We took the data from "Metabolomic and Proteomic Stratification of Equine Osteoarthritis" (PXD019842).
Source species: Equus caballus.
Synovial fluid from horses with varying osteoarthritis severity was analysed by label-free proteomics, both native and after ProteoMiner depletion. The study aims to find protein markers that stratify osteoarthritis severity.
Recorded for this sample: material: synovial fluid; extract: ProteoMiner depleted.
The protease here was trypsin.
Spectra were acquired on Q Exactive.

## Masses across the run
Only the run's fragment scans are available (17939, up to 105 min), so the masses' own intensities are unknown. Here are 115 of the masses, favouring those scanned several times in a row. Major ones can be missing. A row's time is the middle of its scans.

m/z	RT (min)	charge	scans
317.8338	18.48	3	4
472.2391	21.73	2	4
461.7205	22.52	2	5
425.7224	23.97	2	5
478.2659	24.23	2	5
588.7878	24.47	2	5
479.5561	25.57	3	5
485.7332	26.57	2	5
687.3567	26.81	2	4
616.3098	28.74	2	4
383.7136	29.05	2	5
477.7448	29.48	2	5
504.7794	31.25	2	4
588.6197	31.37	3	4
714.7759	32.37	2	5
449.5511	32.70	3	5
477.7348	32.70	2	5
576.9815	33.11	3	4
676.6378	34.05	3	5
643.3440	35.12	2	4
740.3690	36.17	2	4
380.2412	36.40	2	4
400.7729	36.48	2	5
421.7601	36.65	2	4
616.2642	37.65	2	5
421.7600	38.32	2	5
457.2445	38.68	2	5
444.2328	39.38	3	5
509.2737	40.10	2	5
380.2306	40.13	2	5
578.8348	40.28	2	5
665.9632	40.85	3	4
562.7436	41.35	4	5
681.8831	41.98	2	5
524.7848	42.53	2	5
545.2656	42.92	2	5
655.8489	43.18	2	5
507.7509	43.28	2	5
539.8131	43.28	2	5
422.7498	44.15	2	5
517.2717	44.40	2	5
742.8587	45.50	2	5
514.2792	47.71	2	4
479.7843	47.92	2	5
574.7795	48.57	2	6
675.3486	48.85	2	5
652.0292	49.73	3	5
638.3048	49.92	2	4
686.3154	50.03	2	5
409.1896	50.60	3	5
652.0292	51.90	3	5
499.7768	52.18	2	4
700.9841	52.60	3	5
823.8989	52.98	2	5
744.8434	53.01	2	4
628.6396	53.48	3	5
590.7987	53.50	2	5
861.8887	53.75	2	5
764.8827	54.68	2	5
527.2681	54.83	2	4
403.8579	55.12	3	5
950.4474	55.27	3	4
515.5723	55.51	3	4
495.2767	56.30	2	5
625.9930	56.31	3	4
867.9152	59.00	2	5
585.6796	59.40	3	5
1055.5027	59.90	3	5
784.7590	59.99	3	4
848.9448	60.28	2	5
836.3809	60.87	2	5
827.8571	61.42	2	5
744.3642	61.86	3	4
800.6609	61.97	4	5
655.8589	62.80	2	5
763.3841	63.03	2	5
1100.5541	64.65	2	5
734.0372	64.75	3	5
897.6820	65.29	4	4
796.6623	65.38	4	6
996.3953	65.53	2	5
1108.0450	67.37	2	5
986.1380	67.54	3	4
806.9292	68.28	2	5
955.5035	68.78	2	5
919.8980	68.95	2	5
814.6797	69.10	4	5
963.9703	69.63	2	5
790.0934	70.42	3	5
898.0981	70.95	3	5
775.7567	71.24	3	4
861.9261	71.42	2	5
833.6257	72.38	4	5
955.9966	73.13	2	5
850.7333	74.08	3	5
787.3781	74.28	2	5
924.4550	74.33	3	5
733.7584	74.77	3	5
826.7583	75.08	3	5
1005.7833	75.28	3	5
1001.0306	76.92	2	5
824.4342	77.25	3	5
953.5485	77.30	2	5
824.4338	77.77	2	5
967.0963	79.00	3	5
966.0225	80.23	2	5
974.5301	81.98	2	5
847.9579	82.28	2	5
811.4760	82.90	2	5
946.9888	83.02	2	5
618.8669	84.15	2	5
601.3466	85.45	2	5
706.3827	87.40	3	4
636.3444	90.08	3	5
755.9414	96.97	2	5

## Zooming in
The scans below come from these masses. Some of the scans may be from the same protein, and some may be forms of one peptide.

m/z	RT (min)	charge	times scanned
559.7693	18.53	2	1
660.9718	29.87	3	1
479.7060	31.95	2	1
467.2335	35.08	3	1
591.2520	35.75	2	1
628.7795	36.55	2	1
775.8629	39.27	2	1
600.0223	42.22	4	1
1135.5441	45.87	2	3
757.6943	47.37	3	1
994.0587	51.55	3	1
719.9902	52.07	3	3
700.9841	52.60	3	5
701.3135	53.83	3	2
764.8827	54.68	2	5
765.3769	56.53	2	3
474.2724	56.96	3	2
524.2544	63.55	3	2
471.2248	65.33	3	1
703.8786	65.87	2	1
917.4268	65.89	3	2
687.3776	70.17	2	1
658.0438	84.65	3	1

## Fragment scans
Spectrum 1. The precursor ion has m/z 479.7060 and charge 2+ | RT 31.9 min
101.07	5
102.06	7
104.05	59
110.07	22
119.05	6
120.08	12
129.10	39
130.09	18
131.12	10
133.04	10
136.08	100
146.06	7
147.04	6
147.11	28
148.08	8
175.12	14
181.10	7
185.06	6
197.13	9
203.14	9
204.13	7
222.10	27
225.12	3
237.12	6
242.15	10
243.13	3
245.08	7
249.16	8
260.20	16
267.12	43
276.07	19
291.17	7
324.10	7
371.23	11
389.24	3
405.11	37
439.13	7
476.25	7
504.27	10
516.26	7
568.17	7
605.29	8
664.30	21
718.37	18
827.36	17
Assignment: MYC[Carbamidomethyl]DELK
ID confidence: 99%
Protein: Lumican (LUM, A0A9L0T021)
Matched peaks:
102.06 imm E
104.05 imm M
129.10 y(1)-H2O+
130.09 y(1)-NH3+
133.04 imm C(cam)
136.08 imm Y
147.11 y(1)+
225.12 int EL-H2O
243.13 int EL
245.08 int DE
260.20 y(2)+
267.12 a(2)+
276.07 int C[Carbamidomethyl]D
324.10 int YC[Carbamidomethyl]
371.23 y(3)-H2O+
389.24 y(3)+
405.11 int C[Carbamidomethyl]DE
439.13 int YC[Carbamidomethyl]D
504.27 y(4)+
568.17 int YC[Carbamidomethyl]DE
664.30 y(5)+
827.36 y(6)+

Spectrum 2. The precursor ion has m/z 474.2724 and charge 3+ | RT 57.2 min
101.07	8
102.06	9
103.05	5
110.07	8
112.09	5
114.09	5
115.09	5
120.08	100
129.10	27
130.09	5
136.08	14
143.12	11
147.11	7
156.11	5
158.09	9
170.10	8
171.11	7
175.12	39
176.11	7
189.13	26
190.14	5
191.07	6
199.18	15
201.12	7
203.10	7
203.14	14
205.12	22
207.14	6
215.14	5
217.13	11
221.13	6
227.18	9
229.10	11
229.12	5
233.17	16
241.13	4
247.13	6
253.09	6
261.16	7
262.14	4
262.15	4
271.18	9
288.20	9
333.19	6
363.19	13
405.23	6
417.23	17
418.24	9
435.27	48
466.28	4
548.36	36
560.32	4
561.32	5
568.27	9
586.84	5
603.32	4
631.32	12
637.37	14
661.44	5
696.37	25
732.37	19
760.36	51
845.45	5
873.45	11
Assignment: FTRPEEIIFLR
ID confidence: 99%
Protein: Fibulin-1 (FBLN1, A0A3Q2GXX5)
Matched peaks:
102.06 imm E
112.09 imm R-NH3
120.08 imm F
158.09 y(1)-NH3+
175.12 y(1)+
199.18 int II-CO
221.13 a(2)+
227.18 int II
233.17 int IF-CO
261.16 int IF
271.18 y(2)-NH3+
288.20 y(2)+
405.23 b(3)+
418.24 y(3)-NH3+
435.27 y(3)+
548.36 y(4)+
586.84 y(9)++
603.32 a(5)+
631.32 b(5)+
637.37 y(10)++
661.44 y(5)+
732.37 a(6)+
760.36 b(6)+
845.45 a(7)+
873.45 b(7)+

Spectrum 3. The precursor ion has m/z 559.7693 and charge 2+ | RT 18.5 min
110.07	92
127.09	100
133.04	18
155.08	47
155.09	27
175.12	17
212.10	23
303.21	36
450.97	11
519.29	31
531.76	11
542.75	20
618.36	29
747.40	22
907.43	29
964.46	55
Assignment: GPGC[Carbamidomethyl]EVTDRK
ID confidence: 99%
Protein: Complement component C8 beta chain (C8B, A0A3Q2LBD1)
Matched peaks:
127.09 a(2)+
133.04 imm C(cam)
155.08 b(2)+
212.10 b(3)+
303.21 y(2)+
519.29 y(4)+
618.36 y(5)+
747.40 y(6)+
907.43 y(7)+
964.46 y(8)+

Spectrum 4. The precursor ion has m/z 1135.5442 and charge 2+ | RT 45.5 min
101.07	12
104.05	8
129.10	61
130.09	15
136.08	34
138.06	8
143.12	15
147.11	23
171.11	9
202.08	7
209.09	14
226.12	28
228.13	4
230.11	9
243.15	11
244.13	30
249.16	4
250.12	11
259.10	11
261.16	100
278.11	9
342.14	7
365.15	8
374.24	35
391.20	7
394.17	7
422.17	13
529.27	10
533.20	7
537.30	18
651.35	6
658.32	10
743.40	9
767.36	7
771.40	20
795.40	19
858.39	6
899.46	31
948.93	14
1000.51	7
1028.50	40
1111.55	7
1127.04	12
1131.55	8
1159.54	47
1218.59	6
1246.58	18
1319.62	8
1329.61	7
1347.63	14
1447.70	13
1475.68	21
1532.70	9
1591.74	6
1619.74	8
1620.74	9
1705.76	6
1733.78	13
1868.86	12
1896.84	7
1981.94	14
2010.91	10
Assignment: AVSDRELQEMSTQGSNYINK
ID confidence: 99%
Protein: Clusterin (CLU, Q29482)
Matched peaks:
101.07 imm Q
104.05 imm M
129.10 y(1)-H2O+
130.09 y(1)-NH3+
136.08 imm Y
143.12 a(2)+
147.11 y(1)+
171.11 b(2)+
202.08 int SN
228.13 int IN
230.11 int TQ
243.15 y(2)-H2O+
244.13 y(2)-NH3+
250.12 int NY-CO
259.10 int GSN
261.16 y(2)+
278.11 int NY
365.15 int SNY
374.24 y(3)+
391.20 int NYI
422.17 int GSNY
529.27 b(5)+
537.30 y(4)+
651.35 y(5)+
658.32 b(6)+
743.40 a(7)+
771.40 b(7)+
795.40 y(7)+
858.39 b(16)-H2O++
899.46 b(8)+
948.93 b(17)++
1000.51 a(9)+
1028.50 b(9)+
1111.55 y(10)+
1127.04 parent-NH3++
1131.55 a(10)+
1159.54 b(10)+
1246.58 b(11)+
1319.62 a(12)+
1329.61 b(12)-H2O+
1347.63 b(12)+
1475.68 b(13)+
1532.70 b(14)+
1591.74 a(15)+
1619.74 b(15)+
1620.74 b(15)+ isotope
1733.78 b(16)+
1868.86 a(17)+
1896.84 b(17)+

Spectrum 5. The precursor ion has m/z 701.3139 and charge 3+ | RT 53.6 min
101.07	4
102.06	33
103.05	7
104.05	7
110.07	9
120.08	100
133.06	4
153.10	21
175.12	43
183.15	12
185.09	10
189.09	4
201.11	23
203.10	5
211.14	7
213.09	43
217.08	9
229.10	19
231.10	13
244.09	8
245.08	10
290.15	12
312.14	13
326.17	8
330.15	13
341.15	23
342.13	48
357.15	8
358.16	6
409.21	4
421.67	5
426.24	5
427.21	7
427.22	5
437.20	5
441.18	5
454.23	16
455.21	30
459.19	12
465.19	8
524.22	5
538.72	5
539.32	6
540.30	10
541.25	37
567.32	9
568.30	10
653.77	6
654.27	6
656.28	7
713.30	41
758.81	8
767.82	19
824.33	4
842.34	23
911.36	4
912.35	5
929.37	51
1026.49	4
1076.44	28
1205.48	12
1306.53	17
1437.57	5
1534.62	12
Assignment: LPDQ[Deamidated]LPMTEFSEGDNHDR
ID confidence: 75%
Alternatives: LPDQLPMTEFSEGDNHDR at M+1 20%
The extra dalton could be deamidation or an isotope peak.
Protein: Clusterin (CLU, Q29482)
Matched peaks, assuming the first:
102.06 imm E
104.05 imm M
110.07 imm H
120.08 imm F
175.12 y(1)+
183.15 a(2)+
185.09 int PD-CO
189.09 int SE-CO
201.11 int PM-CO
203.10 int TE-CO
211.14 b(2)+
213.09 int PD
217.08 int SE
229.10 int PM
231.10 int TE
245.08 int DQ[Deamidated]
290.15 y(2)+
312.14 int PMT-H2O
326.17 b(3)+
330.15 int PMT
342.13 int PDQ[Deamidated]
357.15 y(6)++
358.16 int DQ[Deamidated]L
421.67 y(7)++
427.21 y(3)+
427.22 a(4)+
437.20 b(4)-H2O+
455.21 b(4)+
459.19 int PMTE
465.19 y(8)++
524.22 y(4)-NH3+
538.72 y(9)++
540.30 a(5)+
541.25 y(4)+
568.30 b(5)+
653.77 y(11)++
654.27 y(11)++ isotope
656.28 y(5)+
713.30 y(6)+
758.81 y(13)-H2O++
767.82 y(13)++
824.33 y(7)-H2O+
842.34 y(7)+
911.36 y(8)-H2O+
912.35 y(8)-NH3+
929.37 y(8)+
1026.49 b(9)+
1076.44 y(9)+
1205.48 y(10)+
1306.53 y(11)+
1437.57 y(12)+
1534.62 y(13)+

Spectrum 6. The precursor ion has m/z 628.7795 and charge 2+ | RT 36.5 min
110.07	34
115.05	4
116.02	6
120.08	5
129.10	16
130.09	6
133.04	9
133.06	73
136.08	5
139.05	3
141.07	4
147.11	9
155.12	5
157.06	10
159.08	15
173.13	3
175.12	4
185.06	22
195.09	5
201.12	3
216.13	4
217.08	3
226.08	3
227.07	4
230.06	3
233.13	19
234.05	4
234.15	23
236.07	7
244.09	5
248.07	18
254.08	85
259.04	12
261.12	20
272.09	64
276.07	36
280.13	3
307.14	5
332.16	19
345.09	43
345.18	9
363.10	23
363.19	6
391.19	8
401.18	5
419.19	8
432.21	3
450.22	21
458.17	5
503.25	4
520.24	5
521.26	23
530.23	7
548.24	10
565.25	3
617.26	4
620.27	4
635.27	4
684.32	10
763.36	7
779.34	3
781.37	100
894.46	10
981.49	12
Assignment: DC[Carbamidomethyl]SLPYASESK
ID confidence: 99%
Protein: Fibulin-1 (FBLN1, A0A3Q2GXX5)
Matched peaks:
129.10 y(1)-H2O+
130.09 y(1)-NH3+
133.04 imm C(cam)
136.08 imm Y
141.07 int AS-H2O
147.11 y(1)+
159.08 int AS
173.13 int SL-CO
201.12 int SL
216.13 y(2)-H2O+
217.08 int SE
233.13 int PY-CO
234.15 y(2)+
248.07 a(2)+
261.12 int PY
276.07 b(2)+
332.16 int PYA
345.09 b(3)-H2O+
345.18 y(3)-H2O+
363.10 b(3)+
363.19 y(3)+
391.19 y(7)++
419.19 int PYAS
432.21 y(4)-H2O+
450.22 y(4)+
458.17 b(4)-H2O+
503.25 y(5)-H2O+
521.26 y(5)+
548.24 int PYASE
635.27 int PYASES
684.32 y(6)+
763.36 y(7)-H2O+
781.37 y(7)+
894.46 y(8)+
981.49 y(9)+

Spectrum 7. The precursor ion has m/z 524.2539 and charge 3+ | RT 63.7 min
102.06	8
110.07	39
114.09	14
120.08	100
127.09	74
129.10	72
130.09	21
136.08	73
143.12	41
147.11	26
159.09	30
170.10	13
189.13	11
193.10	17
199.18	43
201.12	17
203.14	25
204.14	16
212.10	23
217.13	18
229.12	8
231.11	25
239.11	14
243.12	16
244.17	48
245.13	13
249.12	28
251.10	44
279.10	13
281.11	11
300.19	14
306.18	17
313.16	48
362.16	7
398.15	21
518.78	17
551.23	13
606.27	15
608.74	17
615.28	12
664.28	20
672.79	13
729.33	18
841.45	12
Assignment: none found

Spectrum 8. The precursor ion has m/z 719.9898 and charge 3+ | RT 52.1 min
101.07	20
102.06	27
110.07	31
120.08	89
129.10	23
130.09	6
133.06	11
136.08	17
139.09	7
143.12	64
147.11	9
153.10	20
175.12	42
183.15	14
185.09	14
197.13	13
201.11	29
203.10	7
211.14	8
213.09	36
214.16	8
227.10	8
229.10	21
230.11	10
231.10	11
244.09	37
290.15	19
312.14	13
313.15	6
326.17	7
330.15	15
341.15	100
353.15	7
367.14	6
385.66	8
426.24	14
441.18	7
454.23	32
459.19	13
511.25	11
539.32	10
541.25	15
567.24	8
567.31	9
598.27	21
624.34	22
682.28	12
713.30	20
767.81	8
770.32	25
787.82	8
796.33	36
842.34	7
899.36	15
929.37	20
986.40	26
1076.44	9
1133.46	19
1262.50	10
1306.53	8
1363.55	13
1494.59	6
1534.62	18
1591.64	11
Assignment: LPDQLPMTEFSEGDNH[Carbamidomethyl]DR
ID confidence: 65%
Alternatives: LPDQLPMTEFSEGD[Carbamidomethyl]NHDR 5%
The peaks do not settle the modification site.
Protein: Clusterin (CLU, Q29482), if the peptide is right
Matched peaks, assuming the first:
101.07 imm Q
102.06 imm E
110.07 imm H
120.08 imm F
175.12 y(1)+
183.15 a(2)+
185.09 int PD-CO
201.11 int PM-CO
203.10 int TE-CO
211.14 b(2)+
213.09 int PD
229.10 int PM
231.10 int TE
244.09 int DQ
290.15 y(2)+
312.14 int PMT-H2O
326.17 b(3)+
330.15 int PMT
341.15 int PDQ
385.66 y(6)++
426.24 a(4)+
441.18 y(7)-H2O++
454.23 b(4)+
459.19 int PMTE
539.32 a(5)+
567.24 y(9)++
567.31 b(5)+
598.27 y(4)+
682.28 y(11)++
713.30 y(5)+
770.32 y(6)+
787.82 y(13)-NH3++
796.33 y(13)++
899.36 y(7)+
986.40 y(8)+
1133.46 y(9)+
1262.50 y(10)+
1363.55 y(11)+
1494.59 y(12)+
1591.64 y(13)+

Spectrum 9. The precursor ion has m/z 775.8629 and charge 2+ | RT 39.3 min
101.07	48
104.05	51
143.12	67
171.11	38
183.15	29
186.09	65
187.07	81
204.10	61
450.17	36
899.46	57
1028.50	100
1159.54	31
Relative to scan 4, this peptide measures about 719.36 Da lighter. Shared peaks include scan 4's b(2)+, b(8)+, b(9)+ and b(10)+.
Assignment: AVSDRELQEMSTQG
ID confidence: 90%
Protein: Clusterin (CLU, Q29482)
Matched peaks:
101.07 imm Q
104.05 imm M
143.12 a(2)+
171.11 b(2)+
186.09 y(2)-H2O+
187.07 y(2)-NH3+
204.10 y(2)+
899.46 b(8)+
1028.50 b(9)+
1159.54 b(10)+

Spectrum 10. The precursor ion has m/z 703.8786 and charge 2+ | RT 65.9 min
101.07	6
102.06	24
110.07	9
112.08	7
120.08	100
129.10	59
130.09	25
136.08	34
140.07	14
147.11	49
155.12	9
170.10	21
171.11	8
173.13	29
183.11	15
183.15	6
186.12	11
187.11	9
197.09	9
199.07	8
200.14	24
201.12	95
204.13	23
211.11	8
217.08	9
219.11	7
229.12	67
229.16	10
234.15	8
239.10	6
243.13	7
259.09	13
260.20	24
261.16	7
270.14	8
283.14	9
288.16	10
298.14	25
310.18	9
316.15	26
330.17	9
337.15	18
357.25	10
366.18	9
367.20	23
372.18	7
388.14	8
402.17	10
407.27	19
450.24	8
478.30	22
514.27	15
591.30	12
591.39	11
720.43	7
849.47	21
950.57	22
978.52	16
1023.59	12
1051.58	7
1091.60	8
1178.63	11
Assignment: VESLQ[Deamidated]EEIAFLK
ID confidence: 99%
Protein: Vimentin (VIM, F7B5C4)
Matched peaks:
102.06 imm E
120.08 imm F
129.10 y(1)-H2O+
130.09 y(1)-NH3+
147.11 y(1)+
199.07 int ES-H2O
201.12 a(2)+
211.11 b(2)-H2O+
217.08 int ES
219.11 int AF
229.12 b(2)+
243.13 int LQ[Deamidated]
259.09 int Q[Deamidated]E
260.20 y(2)+
261.16 int FL
288.16 a(3)+
298.14 b(3)-H2O+
316.15 b(3)+
330.17 int ESL
372.18 int LQ[Deamidated]E
388.14 int Q[Deamidated]EE
407.27 y(3)+
478.30 y(4)+
591.39 y(5)+
720.43 y(6)+
849.47 y(7)+
978.52 y(8)+
1091.60 y(9)+
1178.63 y(10)+

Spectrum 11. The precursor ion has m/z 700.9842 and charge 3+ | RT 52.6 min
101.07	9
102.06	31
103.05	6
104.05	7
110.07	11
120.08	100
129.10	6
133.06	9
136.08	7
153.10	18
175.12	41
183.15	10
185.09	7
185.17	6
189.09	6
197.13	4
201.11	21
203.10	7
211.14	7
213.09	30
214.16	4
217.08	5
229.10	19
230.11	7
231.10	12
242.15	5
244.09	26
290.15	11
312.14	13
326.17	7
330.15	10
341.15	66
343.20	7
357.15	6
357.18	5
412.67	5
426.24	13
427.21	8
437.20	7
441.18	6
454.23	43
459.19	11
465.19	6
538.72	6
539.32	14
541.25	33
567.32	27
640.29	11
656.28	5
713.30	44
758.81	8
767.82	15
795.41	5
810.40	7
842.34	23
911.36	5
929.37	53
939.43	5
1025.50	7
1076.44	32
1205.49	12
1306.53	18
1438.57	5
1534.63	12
Assignment: LPDQLPMTEFSEGDNHDR
ID confidence: 99%
Protein: Clusterin (CLU, Q29482)
Matched peaks:
101.07 imm Q
102.06 imm E
104.05 imm M
110.07 imm H
120.08 imm F
175.12 y(1)+
183.15 a(2)+
185.09 int PD-CO
189.09 int SE-CO
201.11 int PM-CO
203.10 int TE-CO
211.14 b(2)+
213.09 int PD
214.16 int QL-CO
217.08 int SE
229.10 int PM
231.10 int TE
242.15 int QL
244.09 int DQ
290.15 y(2)+
312.14 int PMT-H2O
326.17 b(3)+
330.15 int PMT
341.15 int PDQ
357.15 y(6)++
357.18 int DQL
412.67 y(7)-H2O++
426.24 a(4)+
427.21 y(3)+
437.20 b(4)-NH3+
454.23 b(4)+
459.19 int PMTE
465.19 y(8)++
538.72 y(9)++
539.32 a(5)+
541.25 y(4)+
567.32 b(5)+
656.28 y(5)+
713.30 y(6)+
758.81 y(13)-H2O++
767.82 y(13)++
795.41 b(7)+
842.34 y(7)+
911.36 y(8)-H2O+
929.37 y(8)+
1025.50 b(9)+
1076.44 y(9)+
1205.49 y(10)+
1306.53 y(11)+
1534.63 y(13)+

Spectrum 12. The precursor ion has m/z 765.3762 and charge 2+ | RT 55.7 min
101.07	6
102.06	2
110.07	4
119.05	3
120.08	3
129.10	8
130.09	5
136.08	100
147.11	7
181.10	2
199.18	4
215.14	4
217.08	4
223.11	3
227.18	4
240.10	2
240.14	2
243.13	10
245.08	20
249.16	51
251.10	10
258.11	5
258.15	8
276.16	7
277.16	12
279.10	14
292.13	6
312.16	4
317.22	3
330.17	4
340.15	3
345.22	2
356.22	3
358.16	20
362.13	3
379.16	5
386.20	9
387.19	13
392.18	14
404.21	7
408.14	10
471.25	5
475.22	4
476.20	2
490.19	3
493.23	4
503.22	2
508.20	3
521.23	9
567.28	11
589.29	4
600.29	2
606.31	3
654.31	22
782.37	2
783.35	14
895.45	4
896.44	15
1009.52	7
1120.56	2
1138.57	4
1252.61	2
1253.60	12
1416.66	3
Assignment: LYDELLQ[Deamidated]SYQEK
ID confidence: 99%
Protein: Clusterin (CLU, Q29482)
Matched peaks:
101.07 imm Q
102.06 imm E
129.10 y(1)-H2O+
130.09 y(1)-NH3+
136.08 imm Y
147.11 y(1)+
199.18 int LL-CO
215.14 int EL-CO
217.08 int Q[Deamidated]S
223.11 int SY-CO
227.18 int LL
240.10 int QE-H2O
243.13 int EL
245.08 int DE
249.16 a(2)+
251.10 int SY
258.11 int QE
258.15 y(2)-H2O+
276.16 y(2)+
277.16 b(2)+
279.10 int YD
292.13 int YQ
312.16 int LQ[Deamidated]S-H2O
330.17 int LQ[Deamidated]S
340.15 int DEL-H2O
356.22 int ELL
358.16 int DEL
379.16 int SYQ
386.20 y(3)-H2O+
387.19 y(3)-NH3+
392.18 b(3)+
404.21 y(3)+
408.14 int YDE
471.25 int DELL
493.23 a(4)+
503.22 b(4)-H2O+
508.20 int Q[Deamidated]SYQ
521.23 b(4)+
567.28 y(4)+
654.31 y(5)+
783.35 y(6)+
896.44 y(7)+
1009.52 y(8)+
1120.56 y(9)-H2O+
1138.57 y(9)+
1253.60 y(10)+
1416.66 y(11)+

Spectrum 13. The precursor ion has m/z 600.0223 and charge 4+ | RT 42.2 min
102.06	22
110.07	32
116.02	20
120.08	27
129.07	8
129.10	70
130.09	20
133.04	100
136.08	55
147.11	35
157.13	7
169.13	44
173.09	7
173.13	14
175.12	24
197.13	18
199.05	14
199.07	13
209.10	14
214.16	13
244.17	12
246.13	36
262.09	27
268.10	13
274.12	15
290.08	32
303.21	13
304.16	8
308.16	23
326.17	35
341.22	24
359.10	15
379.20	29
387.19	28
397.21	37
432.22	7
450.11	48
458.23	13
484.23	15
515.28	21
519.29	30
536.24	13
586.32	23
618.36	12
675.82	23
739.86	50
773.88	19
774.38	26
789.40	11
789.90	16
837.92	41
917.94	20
Compared with scan 3, the neutral mass is about 1278.54 Da heavier. Recurring here: that scan's y(2)+, y(4)+ and y(5)+.
Assignment: C[Carbamidomethyl]EC[Carbamidomethyl]IC[Carbamidomethyl]PVGFRGPGC[Carbamidomethyl]EVTDRK
ID confidence: 99%
Protein: Complement component C8 beta chain (C8B, A0A3Q2LBD1)
Matched peaks:
102.06 imm E
120.08 imm F
129.10 y(1)-H2O+
130.09 y(1)-NH3+
133.04 a(1)+
147.11 y(1)+
262.09 a(2)+
290.08 b(2)+
303.21 y(2)+
450.11 b(3)+
519.29 y(4)+
618.36 y(5)+
739.86 y(13)++
789.40 y(14)++
789.90 y(14)++ isotope
837.92 y(15)++
917.94 y(16)++

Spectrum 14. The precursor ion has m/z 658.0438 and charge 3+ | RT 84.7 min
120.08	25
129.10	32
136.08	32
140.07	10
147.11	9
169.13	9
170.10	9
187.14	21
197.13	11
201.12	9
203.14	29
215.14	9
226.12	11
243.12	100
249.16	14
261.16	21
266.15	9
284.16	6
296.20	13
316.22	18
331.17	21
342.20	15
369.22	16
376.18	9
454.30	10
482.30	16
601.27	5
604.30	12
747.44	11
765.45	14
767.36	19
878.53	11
Assignment: LPTGLPVSLLTLYLDN[Deamidated]NK
ID confidence: 90%
Alternatives: LPTGLPVSLLTLYLDNN[Deamidated]K 5%
The peaks do not settle the modification site.
Protein: Lumican (LUM, A0A9L0T021)
Matched peaks, assuming the first:
129.10 y(1)-H2O+
136.08 imm Y
147.11 y(1)+
261.16 y(2)+
266.15 int PVS-H2O
284.16 int PVS
369.22 b(4)+
376.18 y(3)+
454.30 a(5)+
482.30 b(5)+
604.30 y(5)+
747.44 b(8)-H2O+
765.45 b(8)+
767.36 y(6)+
878.53 b(9)+

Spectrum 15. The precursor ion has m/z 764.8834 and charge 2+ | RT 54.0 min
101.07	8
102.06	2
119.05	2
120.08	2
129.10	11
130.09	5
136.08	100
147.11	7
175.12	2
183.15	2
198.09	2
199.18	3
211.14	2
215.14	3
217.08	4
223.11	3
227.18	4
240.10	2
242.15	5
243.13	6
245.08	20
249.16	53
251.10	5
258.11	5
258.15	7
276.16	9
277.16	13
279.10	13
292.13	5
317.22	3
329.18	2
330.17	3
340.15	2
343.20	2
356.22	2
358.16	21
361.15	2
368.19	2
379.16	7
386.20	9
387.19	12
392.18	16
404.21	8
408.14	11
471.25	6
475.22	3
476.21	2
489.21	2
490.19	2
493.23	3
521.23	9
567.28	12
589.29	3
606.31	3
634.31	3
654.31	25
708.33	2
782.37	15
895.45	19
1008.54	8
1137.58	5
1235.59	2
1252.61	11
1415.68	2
Compared with scan 12, the neutral mass is about 0.99 Da lighter. Shared peaks include scan 12's b(2)+, b(3)+, b(4)+, y(1)+, y(2)+, y(3)+, y(4)+ and y(5)+. Shifted by that mass: scan 12's y(6)+ to 782.37, y(7)+ to 895.45, y(8)+ to 1008.54, y(9)+ to 1137.58, y(10)+ to 1252.61.
Assignment: LYDELLQSYQEK
ID confidence: 99%
Protein: Clusterin (CLU, Q29482)
Matched peaks:
101.07 imm Q
102.06 imm E
129.10 y(1)-H2O+
130.09 y(1)-NH3+
136.08 imm Y
147.11 y(1)+
199.18 int LL-CO
215.14 int EL-CO
217.08 int DE-CO
223.11 int SY-CO
227.18 int LL
240.10 int QE-H2O
242.15 int LQ
243.13 int EL
245.08 int DE
249.16 a(2)+
251.10 int SY
258.11 int QE
258.15 y(2)-H2O+
276.16 y(2)+
277.16 b(2)+
279.10 int YD
292.13 int YQ
329.18 int LQS
340.15 int DEL-H2O
356.22 int ELL
358.16 int DEL
361.15 int QSY-H2O
379.16 int QSY
386.20 y(3)-H2O+
387.19 y(3)-NH3+
392.18 b(3)+
404.21 y(3)+
408.14 int YDE
471.25 int DELL
493.23 a(4)+
521.23 b(4)+
567.28 y(4)+
606.31 a(5)+
634.31 b(5)+
654.31 y(5)+
708.33 y(11)++
782.37 y(6)+
895.45 y(7)+
1008.54 y(8)+
1137.58 y(9)+
1235.59 b(10)-H2O+
1252.61 y(10)+
1415.68 y(11)+

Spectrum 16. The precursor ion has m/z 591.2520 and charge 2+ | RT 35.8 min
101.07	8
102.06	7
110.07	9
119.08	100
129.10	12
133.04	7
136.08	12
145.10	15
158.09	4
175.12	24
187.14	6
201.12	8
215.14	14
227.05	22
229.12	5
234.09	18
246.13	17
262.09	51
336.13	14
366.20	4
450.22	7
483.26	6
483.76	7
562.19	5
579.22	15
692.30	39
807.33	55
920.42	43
Assignment: TC[Carbamidomethyl]IDIN[Deamidated]EC[Carbamidomethyl]R
ID confidence: 90%
Protein: Fibulin-1 (FBLN1, A0A3Q2GXX5)
Matched peaks:
102.06 imm E
133.04 imm C(cam)
158.09 y(1)-NH3+
175.12 y(1)+
201.12 int ID-CO
229.12 int ID
234.09 a(2)+
262.09 b(2)+
562.19 y(4)-NH3+
579.22 y(4)+
692.30 y(5)+
807.33 y(6)+
920.42 y(7)+

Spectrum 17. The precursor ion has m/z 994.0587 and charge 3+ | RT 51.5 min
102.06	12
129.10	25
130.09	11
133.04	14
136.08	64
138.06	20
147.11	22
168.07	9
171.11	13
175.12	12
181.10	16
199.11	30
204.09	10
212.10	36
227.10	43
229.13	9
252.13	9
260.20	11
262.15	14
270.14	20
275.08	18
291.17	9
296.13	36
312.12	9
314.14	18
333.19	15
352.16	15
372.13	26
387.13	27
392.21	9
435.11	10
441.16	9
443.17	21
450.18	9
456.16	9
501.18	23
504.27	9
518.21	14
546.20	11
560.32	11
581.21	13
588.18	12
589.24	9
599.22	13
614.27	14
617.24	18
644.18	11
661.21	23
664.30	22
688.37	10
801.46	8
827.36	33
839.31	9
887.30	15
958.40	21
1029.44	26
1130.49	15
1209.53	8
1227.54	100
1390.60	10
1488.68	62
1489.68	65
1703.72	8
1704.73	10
Compared with scan 1, the neutral mass is about 2021.76 Da heavier. Recurring here: scan 1's y(1)+, y(2)+, y(4)+, y(5)+ and y(6)+.
Assignment: SSPNC[Carbamidomethyl]APEC[Carbamidomethyl]NC[Carbamidomethyl]PESYPTAMYC[Carbamidomethyl]DELK
ID confidence: 99%
Protein: Lumican (LUM, A0A9L0T021)
Matched peaks:
102.06 imm E
129.10 y(1)-H2O+
130.09 y(1)-NH3+
133.04 imm C(cam)
136.08 imm Y
147.11 y(1)+
252.13 int PTA-H2O
260.20 y(2)+
270.14 int PTA
296.13 int PES-H2O
314.14 int PES
372.13 int PNC[Carbamidomethyl]
387.13 int PEC[Carbamidomethyl]
435.11 int C[Carbamidomethyl]NC[Carbamidomethyl]
443.17 int PNC[Carbamidomethyl]A
501.18 int PEC[Carbamidomethyl]N
504.27 y(4)+
518.21 a(5)+
546.20 b(5)+
589.24 a(6)+
599.22 b(6)-H2O+
614.27 y(10)++
617.24 b(6)+
661.21 int PEC[Carbamidomethyl]NC[Carbamidomethyl]
664.30 y(5)+
827.36 y(6)+
958.40 y(7)+
1029.44 y(8)+
1130.49 y(9)+
1209.53 y(10)-H2O+
1227.54 y(10)+
1390.60 y(11)+
1703.72 y(14)+
1704.73 y(14)+ isotope

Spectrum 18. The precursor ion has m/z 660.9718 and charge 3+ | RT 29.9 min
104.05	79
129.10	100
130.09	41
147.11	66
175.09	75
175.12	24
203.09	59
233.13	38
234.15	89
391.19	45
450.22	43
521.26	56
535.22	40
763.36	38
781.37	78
Relative to scan 6, the neutral mass is about 724.35 Da heavier. The peaks in common include scan 6's y(1)+, y(2)+, y(4)+, y(5)+, y(7)+ and y(7)++.
Assignment: MATQHRDC[Carbamidomethyl]SLPYASESK
ID confidence: 90%
Protein: Fibulin-1 (FBLN1, A0A3Q2GXX5)
Matched peaks:
104.05 imm M
129.10 y(1)-H2O+
130.09 y(1)-NH3+
147.11 y(1)+
175.09 a(2)+
203.09 b(2)+
234.15 y(2)+
391.19 y(7)++
450.22 y(4)+
521.26 y(5)+
535.22 b(9)-H2O++
763.36 y(7)-H2O+
781.37 y(7)+

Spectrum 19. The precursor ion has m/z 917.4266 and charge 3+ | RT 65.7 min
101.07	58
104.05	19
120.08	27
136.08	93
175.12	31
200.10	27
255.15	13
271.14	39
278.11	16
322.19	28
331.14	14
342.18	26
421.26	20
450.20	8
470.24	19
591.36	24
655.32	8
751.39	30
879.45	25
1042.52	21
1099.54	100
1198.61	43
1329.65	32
Assignment: AAQAQGQSC[Carbamidomethyl]EYNLMVGYQC[Carbamidomethyl]GLVFR
ID confidence: 99%
Protein: Fibulin-1 (FBLN1, A0A3Q2GXX5)
Matched peaks:
101.07 imm Q
104.05 imm M
120.08 imm F
136.08 imm Y
175.12 y(1)+
200.10 int AQ
271.14 b(3)+
278.11 int YN
322.19 y(2)+
331.14 int C[Carbamidomethyl]GL
342.18 b(4)+
421.26 y(3)+
470.24 b(5)+
591.36 y(5)+
655.32 b(7)+
751.39 y(6)+
879.45 y(7)+
1042.52 y(8)+
1099.54 y(9)+
1198.61 y(10)+
1329.65 y(11)+

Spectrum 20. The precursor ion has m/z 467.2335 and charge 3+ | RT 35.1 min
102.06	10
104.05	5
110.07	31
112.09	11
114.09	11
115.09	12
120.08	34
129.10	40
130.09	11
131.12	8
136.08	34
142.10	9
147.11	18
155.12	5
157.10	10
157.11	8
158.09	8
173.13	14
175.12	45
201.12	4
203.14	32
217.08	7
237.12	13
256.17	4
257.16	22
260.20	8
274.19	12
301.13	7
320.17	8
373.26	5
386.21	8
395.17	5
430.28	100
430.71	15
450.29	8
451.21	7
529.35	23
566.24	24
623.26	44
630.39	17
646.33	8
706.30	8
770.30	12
Assignment: RYMDGM[Oxidation]TVGVVR
ID confidence: 99%
Protein: Fibulin-1 (FBLN1, A0A3Q2GXX5)
Matched peaks:
104.05 imm M
112.09 imm R-NH3
129.10 int VG-CO
136.08 imm Y
157.10 int VG
157.11 y(1)-H2O+
158.09 y(1)-NH3+
173.13 int TV-CO
175.12 y(1)+
201.12 int TV
256.17 int VGV
257.16 y(2)-NH3+
274.19 y(2)+
320.17 b(2)+
373.26 y(3)+
430.28 y(4)+
451.21 b(3)+
529.35 y(5)+
566.24 b(4)+
623.26 b(5)+
630.39 y(6)+
706.30 b(6)-CH4SO+
770.30 b(6)+

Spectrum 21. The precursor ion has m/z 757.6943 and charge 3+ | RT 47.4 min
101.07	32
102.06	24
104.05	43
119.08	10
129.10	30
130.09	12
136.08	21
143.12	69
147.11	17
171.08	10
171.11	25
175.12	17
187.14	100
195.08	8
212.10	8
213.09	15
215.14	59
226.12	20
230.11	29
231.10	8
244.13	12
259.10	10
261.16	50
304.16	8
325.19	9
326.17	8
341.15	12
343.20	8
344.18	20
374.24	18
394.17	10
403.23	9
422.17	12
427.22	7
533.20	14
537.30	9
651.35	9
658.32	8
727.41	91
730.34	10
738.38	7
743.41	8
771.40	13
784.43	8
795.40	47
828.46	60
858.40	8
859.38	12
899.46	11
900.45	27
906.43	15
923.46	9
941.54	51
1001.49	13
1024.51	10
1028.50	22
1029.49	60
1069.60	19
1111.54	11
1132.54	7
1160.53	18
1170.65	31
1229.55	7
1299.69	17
Against scan 4, this peptide measures about 0.99 Da heavier. Shared peaks include that scan's b(7)+, y(1)+, y(2)+, y(3)+, y(4)+, y(5)+, y(7)+ and y(10)+. Shifted by that mass: scan 4's b(8)+ to 900.45, b(9)+ to 1029.49, b(10)+ to 1160.53.
Assignment: AVSDRELQ[Deamidated]EMSTQGSNYINK
ID confidence: 98%
Protein: Clusterin (CLU, Q29482)
Matched peaks:
101.07 imm Q
102.06 imm E
104.05 imm M
129.10 y(1)-H2O+
130.09 y(1)-NH3+
136.08 imm Y
143.12 a(2)+
147.11 y(1)+
171.11 b(2)+
244.13 y(2)-NH3+
259.10 int GSN
261.16 y(2)+
374.24 y(3)+
422.17 int GSNY
537.30 y(4)+
651.35 y(5)+
658.32 b(6)+
738.38 y(6)+
743.41 a(7)+
771.40 b(7)+
795.40 y(7)+
900.45 b(8)+
906.43 y(8)-NH3+
923.46 y(8)+
1001.49 a(9)+
1024.51 y(9)+
1029.49 b(9)+
1111.54 y(10)+
1132.54 a(10)+
1160.53 b(10)+
1229.55 b(11)-H2O+

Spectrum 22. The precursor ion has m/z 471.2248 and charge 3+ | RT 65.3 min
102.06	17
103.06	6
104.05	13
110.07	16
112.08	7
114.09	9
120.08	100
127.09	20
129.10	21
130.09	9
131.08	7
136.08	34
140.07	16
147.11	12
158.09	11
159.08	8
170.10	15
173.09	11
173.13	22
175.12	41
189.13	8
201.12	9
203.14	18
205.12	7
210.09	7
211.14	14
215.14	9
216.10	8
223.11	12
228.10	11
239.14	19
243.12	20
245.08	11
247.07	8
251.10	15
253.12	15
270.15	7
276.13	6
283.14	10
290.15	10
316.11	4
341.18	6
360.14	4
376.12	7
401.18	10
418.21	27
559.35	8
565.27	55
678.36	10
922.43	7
Assignment: ASSIMDELFQDR
ID confidence: 99%
Protein: Clusterin (CLU, Q29482)
Matched peaks:
102.06 imm E
104.05 imm M
120.08 imm F
131.08 a(2)+
158.09 y(1)-NH3+
159.08 b(2)+
173.13 int SI-CO
175.12 y(1)+
201.12 int SI
228.10 b(3)-H2O+
245.08 int DE
247.07 int MD
276.13 int FQ
283.14 y(4)++
290.15 y(2)+
341.18 b(4)-H2O+
376.12 int MDE
401.18 y(3)-NH3+
418.21 y(3)+
565.27 y(4)+
678.36 y(5)+
922.43 y(7)+

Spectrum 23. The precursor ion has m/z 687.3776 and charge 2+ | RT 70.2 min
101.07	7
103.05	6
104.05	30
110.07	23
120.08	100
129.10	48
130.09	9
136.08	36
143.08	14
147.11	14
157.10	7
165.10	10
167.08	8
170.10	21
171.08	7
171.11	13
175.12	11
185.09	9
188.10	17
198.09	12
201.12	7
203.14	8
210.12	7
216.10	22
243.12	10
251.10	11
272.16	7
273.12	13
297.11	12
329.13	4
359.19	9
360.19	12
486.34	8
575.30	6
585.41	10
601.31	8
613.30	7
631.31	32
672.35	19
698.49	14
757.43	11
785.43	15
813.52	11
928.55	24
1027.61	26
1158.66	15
Assignment: NTMVDDLVVLVR
ID confidence: 99%
Protein: Complement component C8 beta chain (C8B, A0A3Q2LBD1)
Matched peaks:
104.05 imm M
175.12 y(1)+
188.10 a(2)+
198.09 b(2)-H2O+
216.10 b(2)+
329.13 b(3)-H2O+
486.34 y(4)+
585.41 y(5)+
698.49 y(6)+
813.52 y(7)+
928.55 y(8)+
1027.61 y(9)+
1158.66 y(10)+

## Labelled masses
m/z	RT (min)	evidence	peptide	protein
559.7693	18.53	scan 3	GPGC[Carbamidomethyl]EVTDRK	C8B
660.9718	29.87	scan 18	MATQHRDC[Carbamidomethyl]SLPYASESK	FBLN1
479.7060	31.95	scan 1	MYC[Carbamidomethyl]DELK	LUM
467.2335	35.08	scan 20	RYMDGM[Oxidation]TVGVVR	FBLN1
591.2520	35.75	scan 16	TC[Carbamidomethyl]IDIN[Deamidated]EC[Carbamidomethyl]R	FBLN1
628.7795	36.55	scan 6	DC[Carbamidomethyl]SLPYASESK	FBLN1
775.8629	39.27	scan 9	AVSDRELQEMSTQG	CLU
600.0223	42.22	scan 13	C[Carbamidomethyl]EC[Carbamidomethyl]IC[Carbamidomethyl]PVGFRGPGC[Carbamidomethyl]EVTDRK	C8B
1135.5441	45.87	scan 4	AVSDRELQEMSTQGSNYINK	CLU
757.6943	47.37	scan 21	AVSDRELQ[Deamidated]EMSTQGSNYINK	CLU
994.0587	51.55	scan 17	SSPNC[Carbamidomethyl]APEC[Carbamidomethyl]NC[Carbamidomethyl]PESYPTAMYC[Carbamidomethyl]DELK	LUM
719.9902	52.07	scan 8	LPDQLPMTEFSEGDNH[Carbamidomethyl]DR (uncertain)	CLU, if the peptide is right
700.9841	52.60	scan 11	LPDQLPMTEFSEGDNHDR	CLU
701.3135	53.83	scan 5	LPDQ[Deamidated]LPMTEFSEGDNHDR (uncertain)	CLU
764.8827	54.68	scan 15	LYDELLQSYQEK	CLU
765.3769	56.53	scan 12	LYDELLQ[Deamidated]SYQEK	CLU
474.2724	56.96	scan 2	FTRPEEIIFLR	FBLN1
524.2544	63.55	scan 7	no label	-
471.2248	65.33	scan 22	ASSIMDELFQDR	CLU
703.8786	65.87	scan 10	VESLQ[Deamidated]EEIAFLK	VIM
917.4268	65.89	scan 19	AAQAQGQSC[Carbamidomethyl]EYNLMVGYQC[Carbamidomethyl]GLVFR	FBLN1
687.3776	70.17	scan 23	NTMVDDLVVLVR	C8B
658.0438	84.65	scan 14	LPTGLPVSLLTLYLDN[Deamidated]NK (site uncertain)	LUM

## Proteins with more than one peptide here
- Scans 1, 14 and 17: 3 peptides of Lumican (LUM, A0A9L0T021). These scans cover residues 49-73 and 215-232 of its 354 residues.
- Scans 2, 6, 16, 18, 19 and 20: 6 peptides of Fibulin-1 (FBLN1, A0A3Q2GXX5). These scans cover residues 42-58, 117-140, 398-406, 611-621 and 652-663 of its 705 residues.
- Scans 3, 13 and 23: 3 peptides of Complement component C8 beta chain (C8B, A0A3Q2LBD1). These scans cover residues 417-428 and 521-540 of its 590 residues.
- Scans 4, 5, 9, 11, 12, 15, 21 and 22: 5 peptides of Clusterin (CLU, Q29482). These scans cover residues 24-43, 182-193, 265-282 and 340-351 of its 449 residues. Scan 8 may belong here too.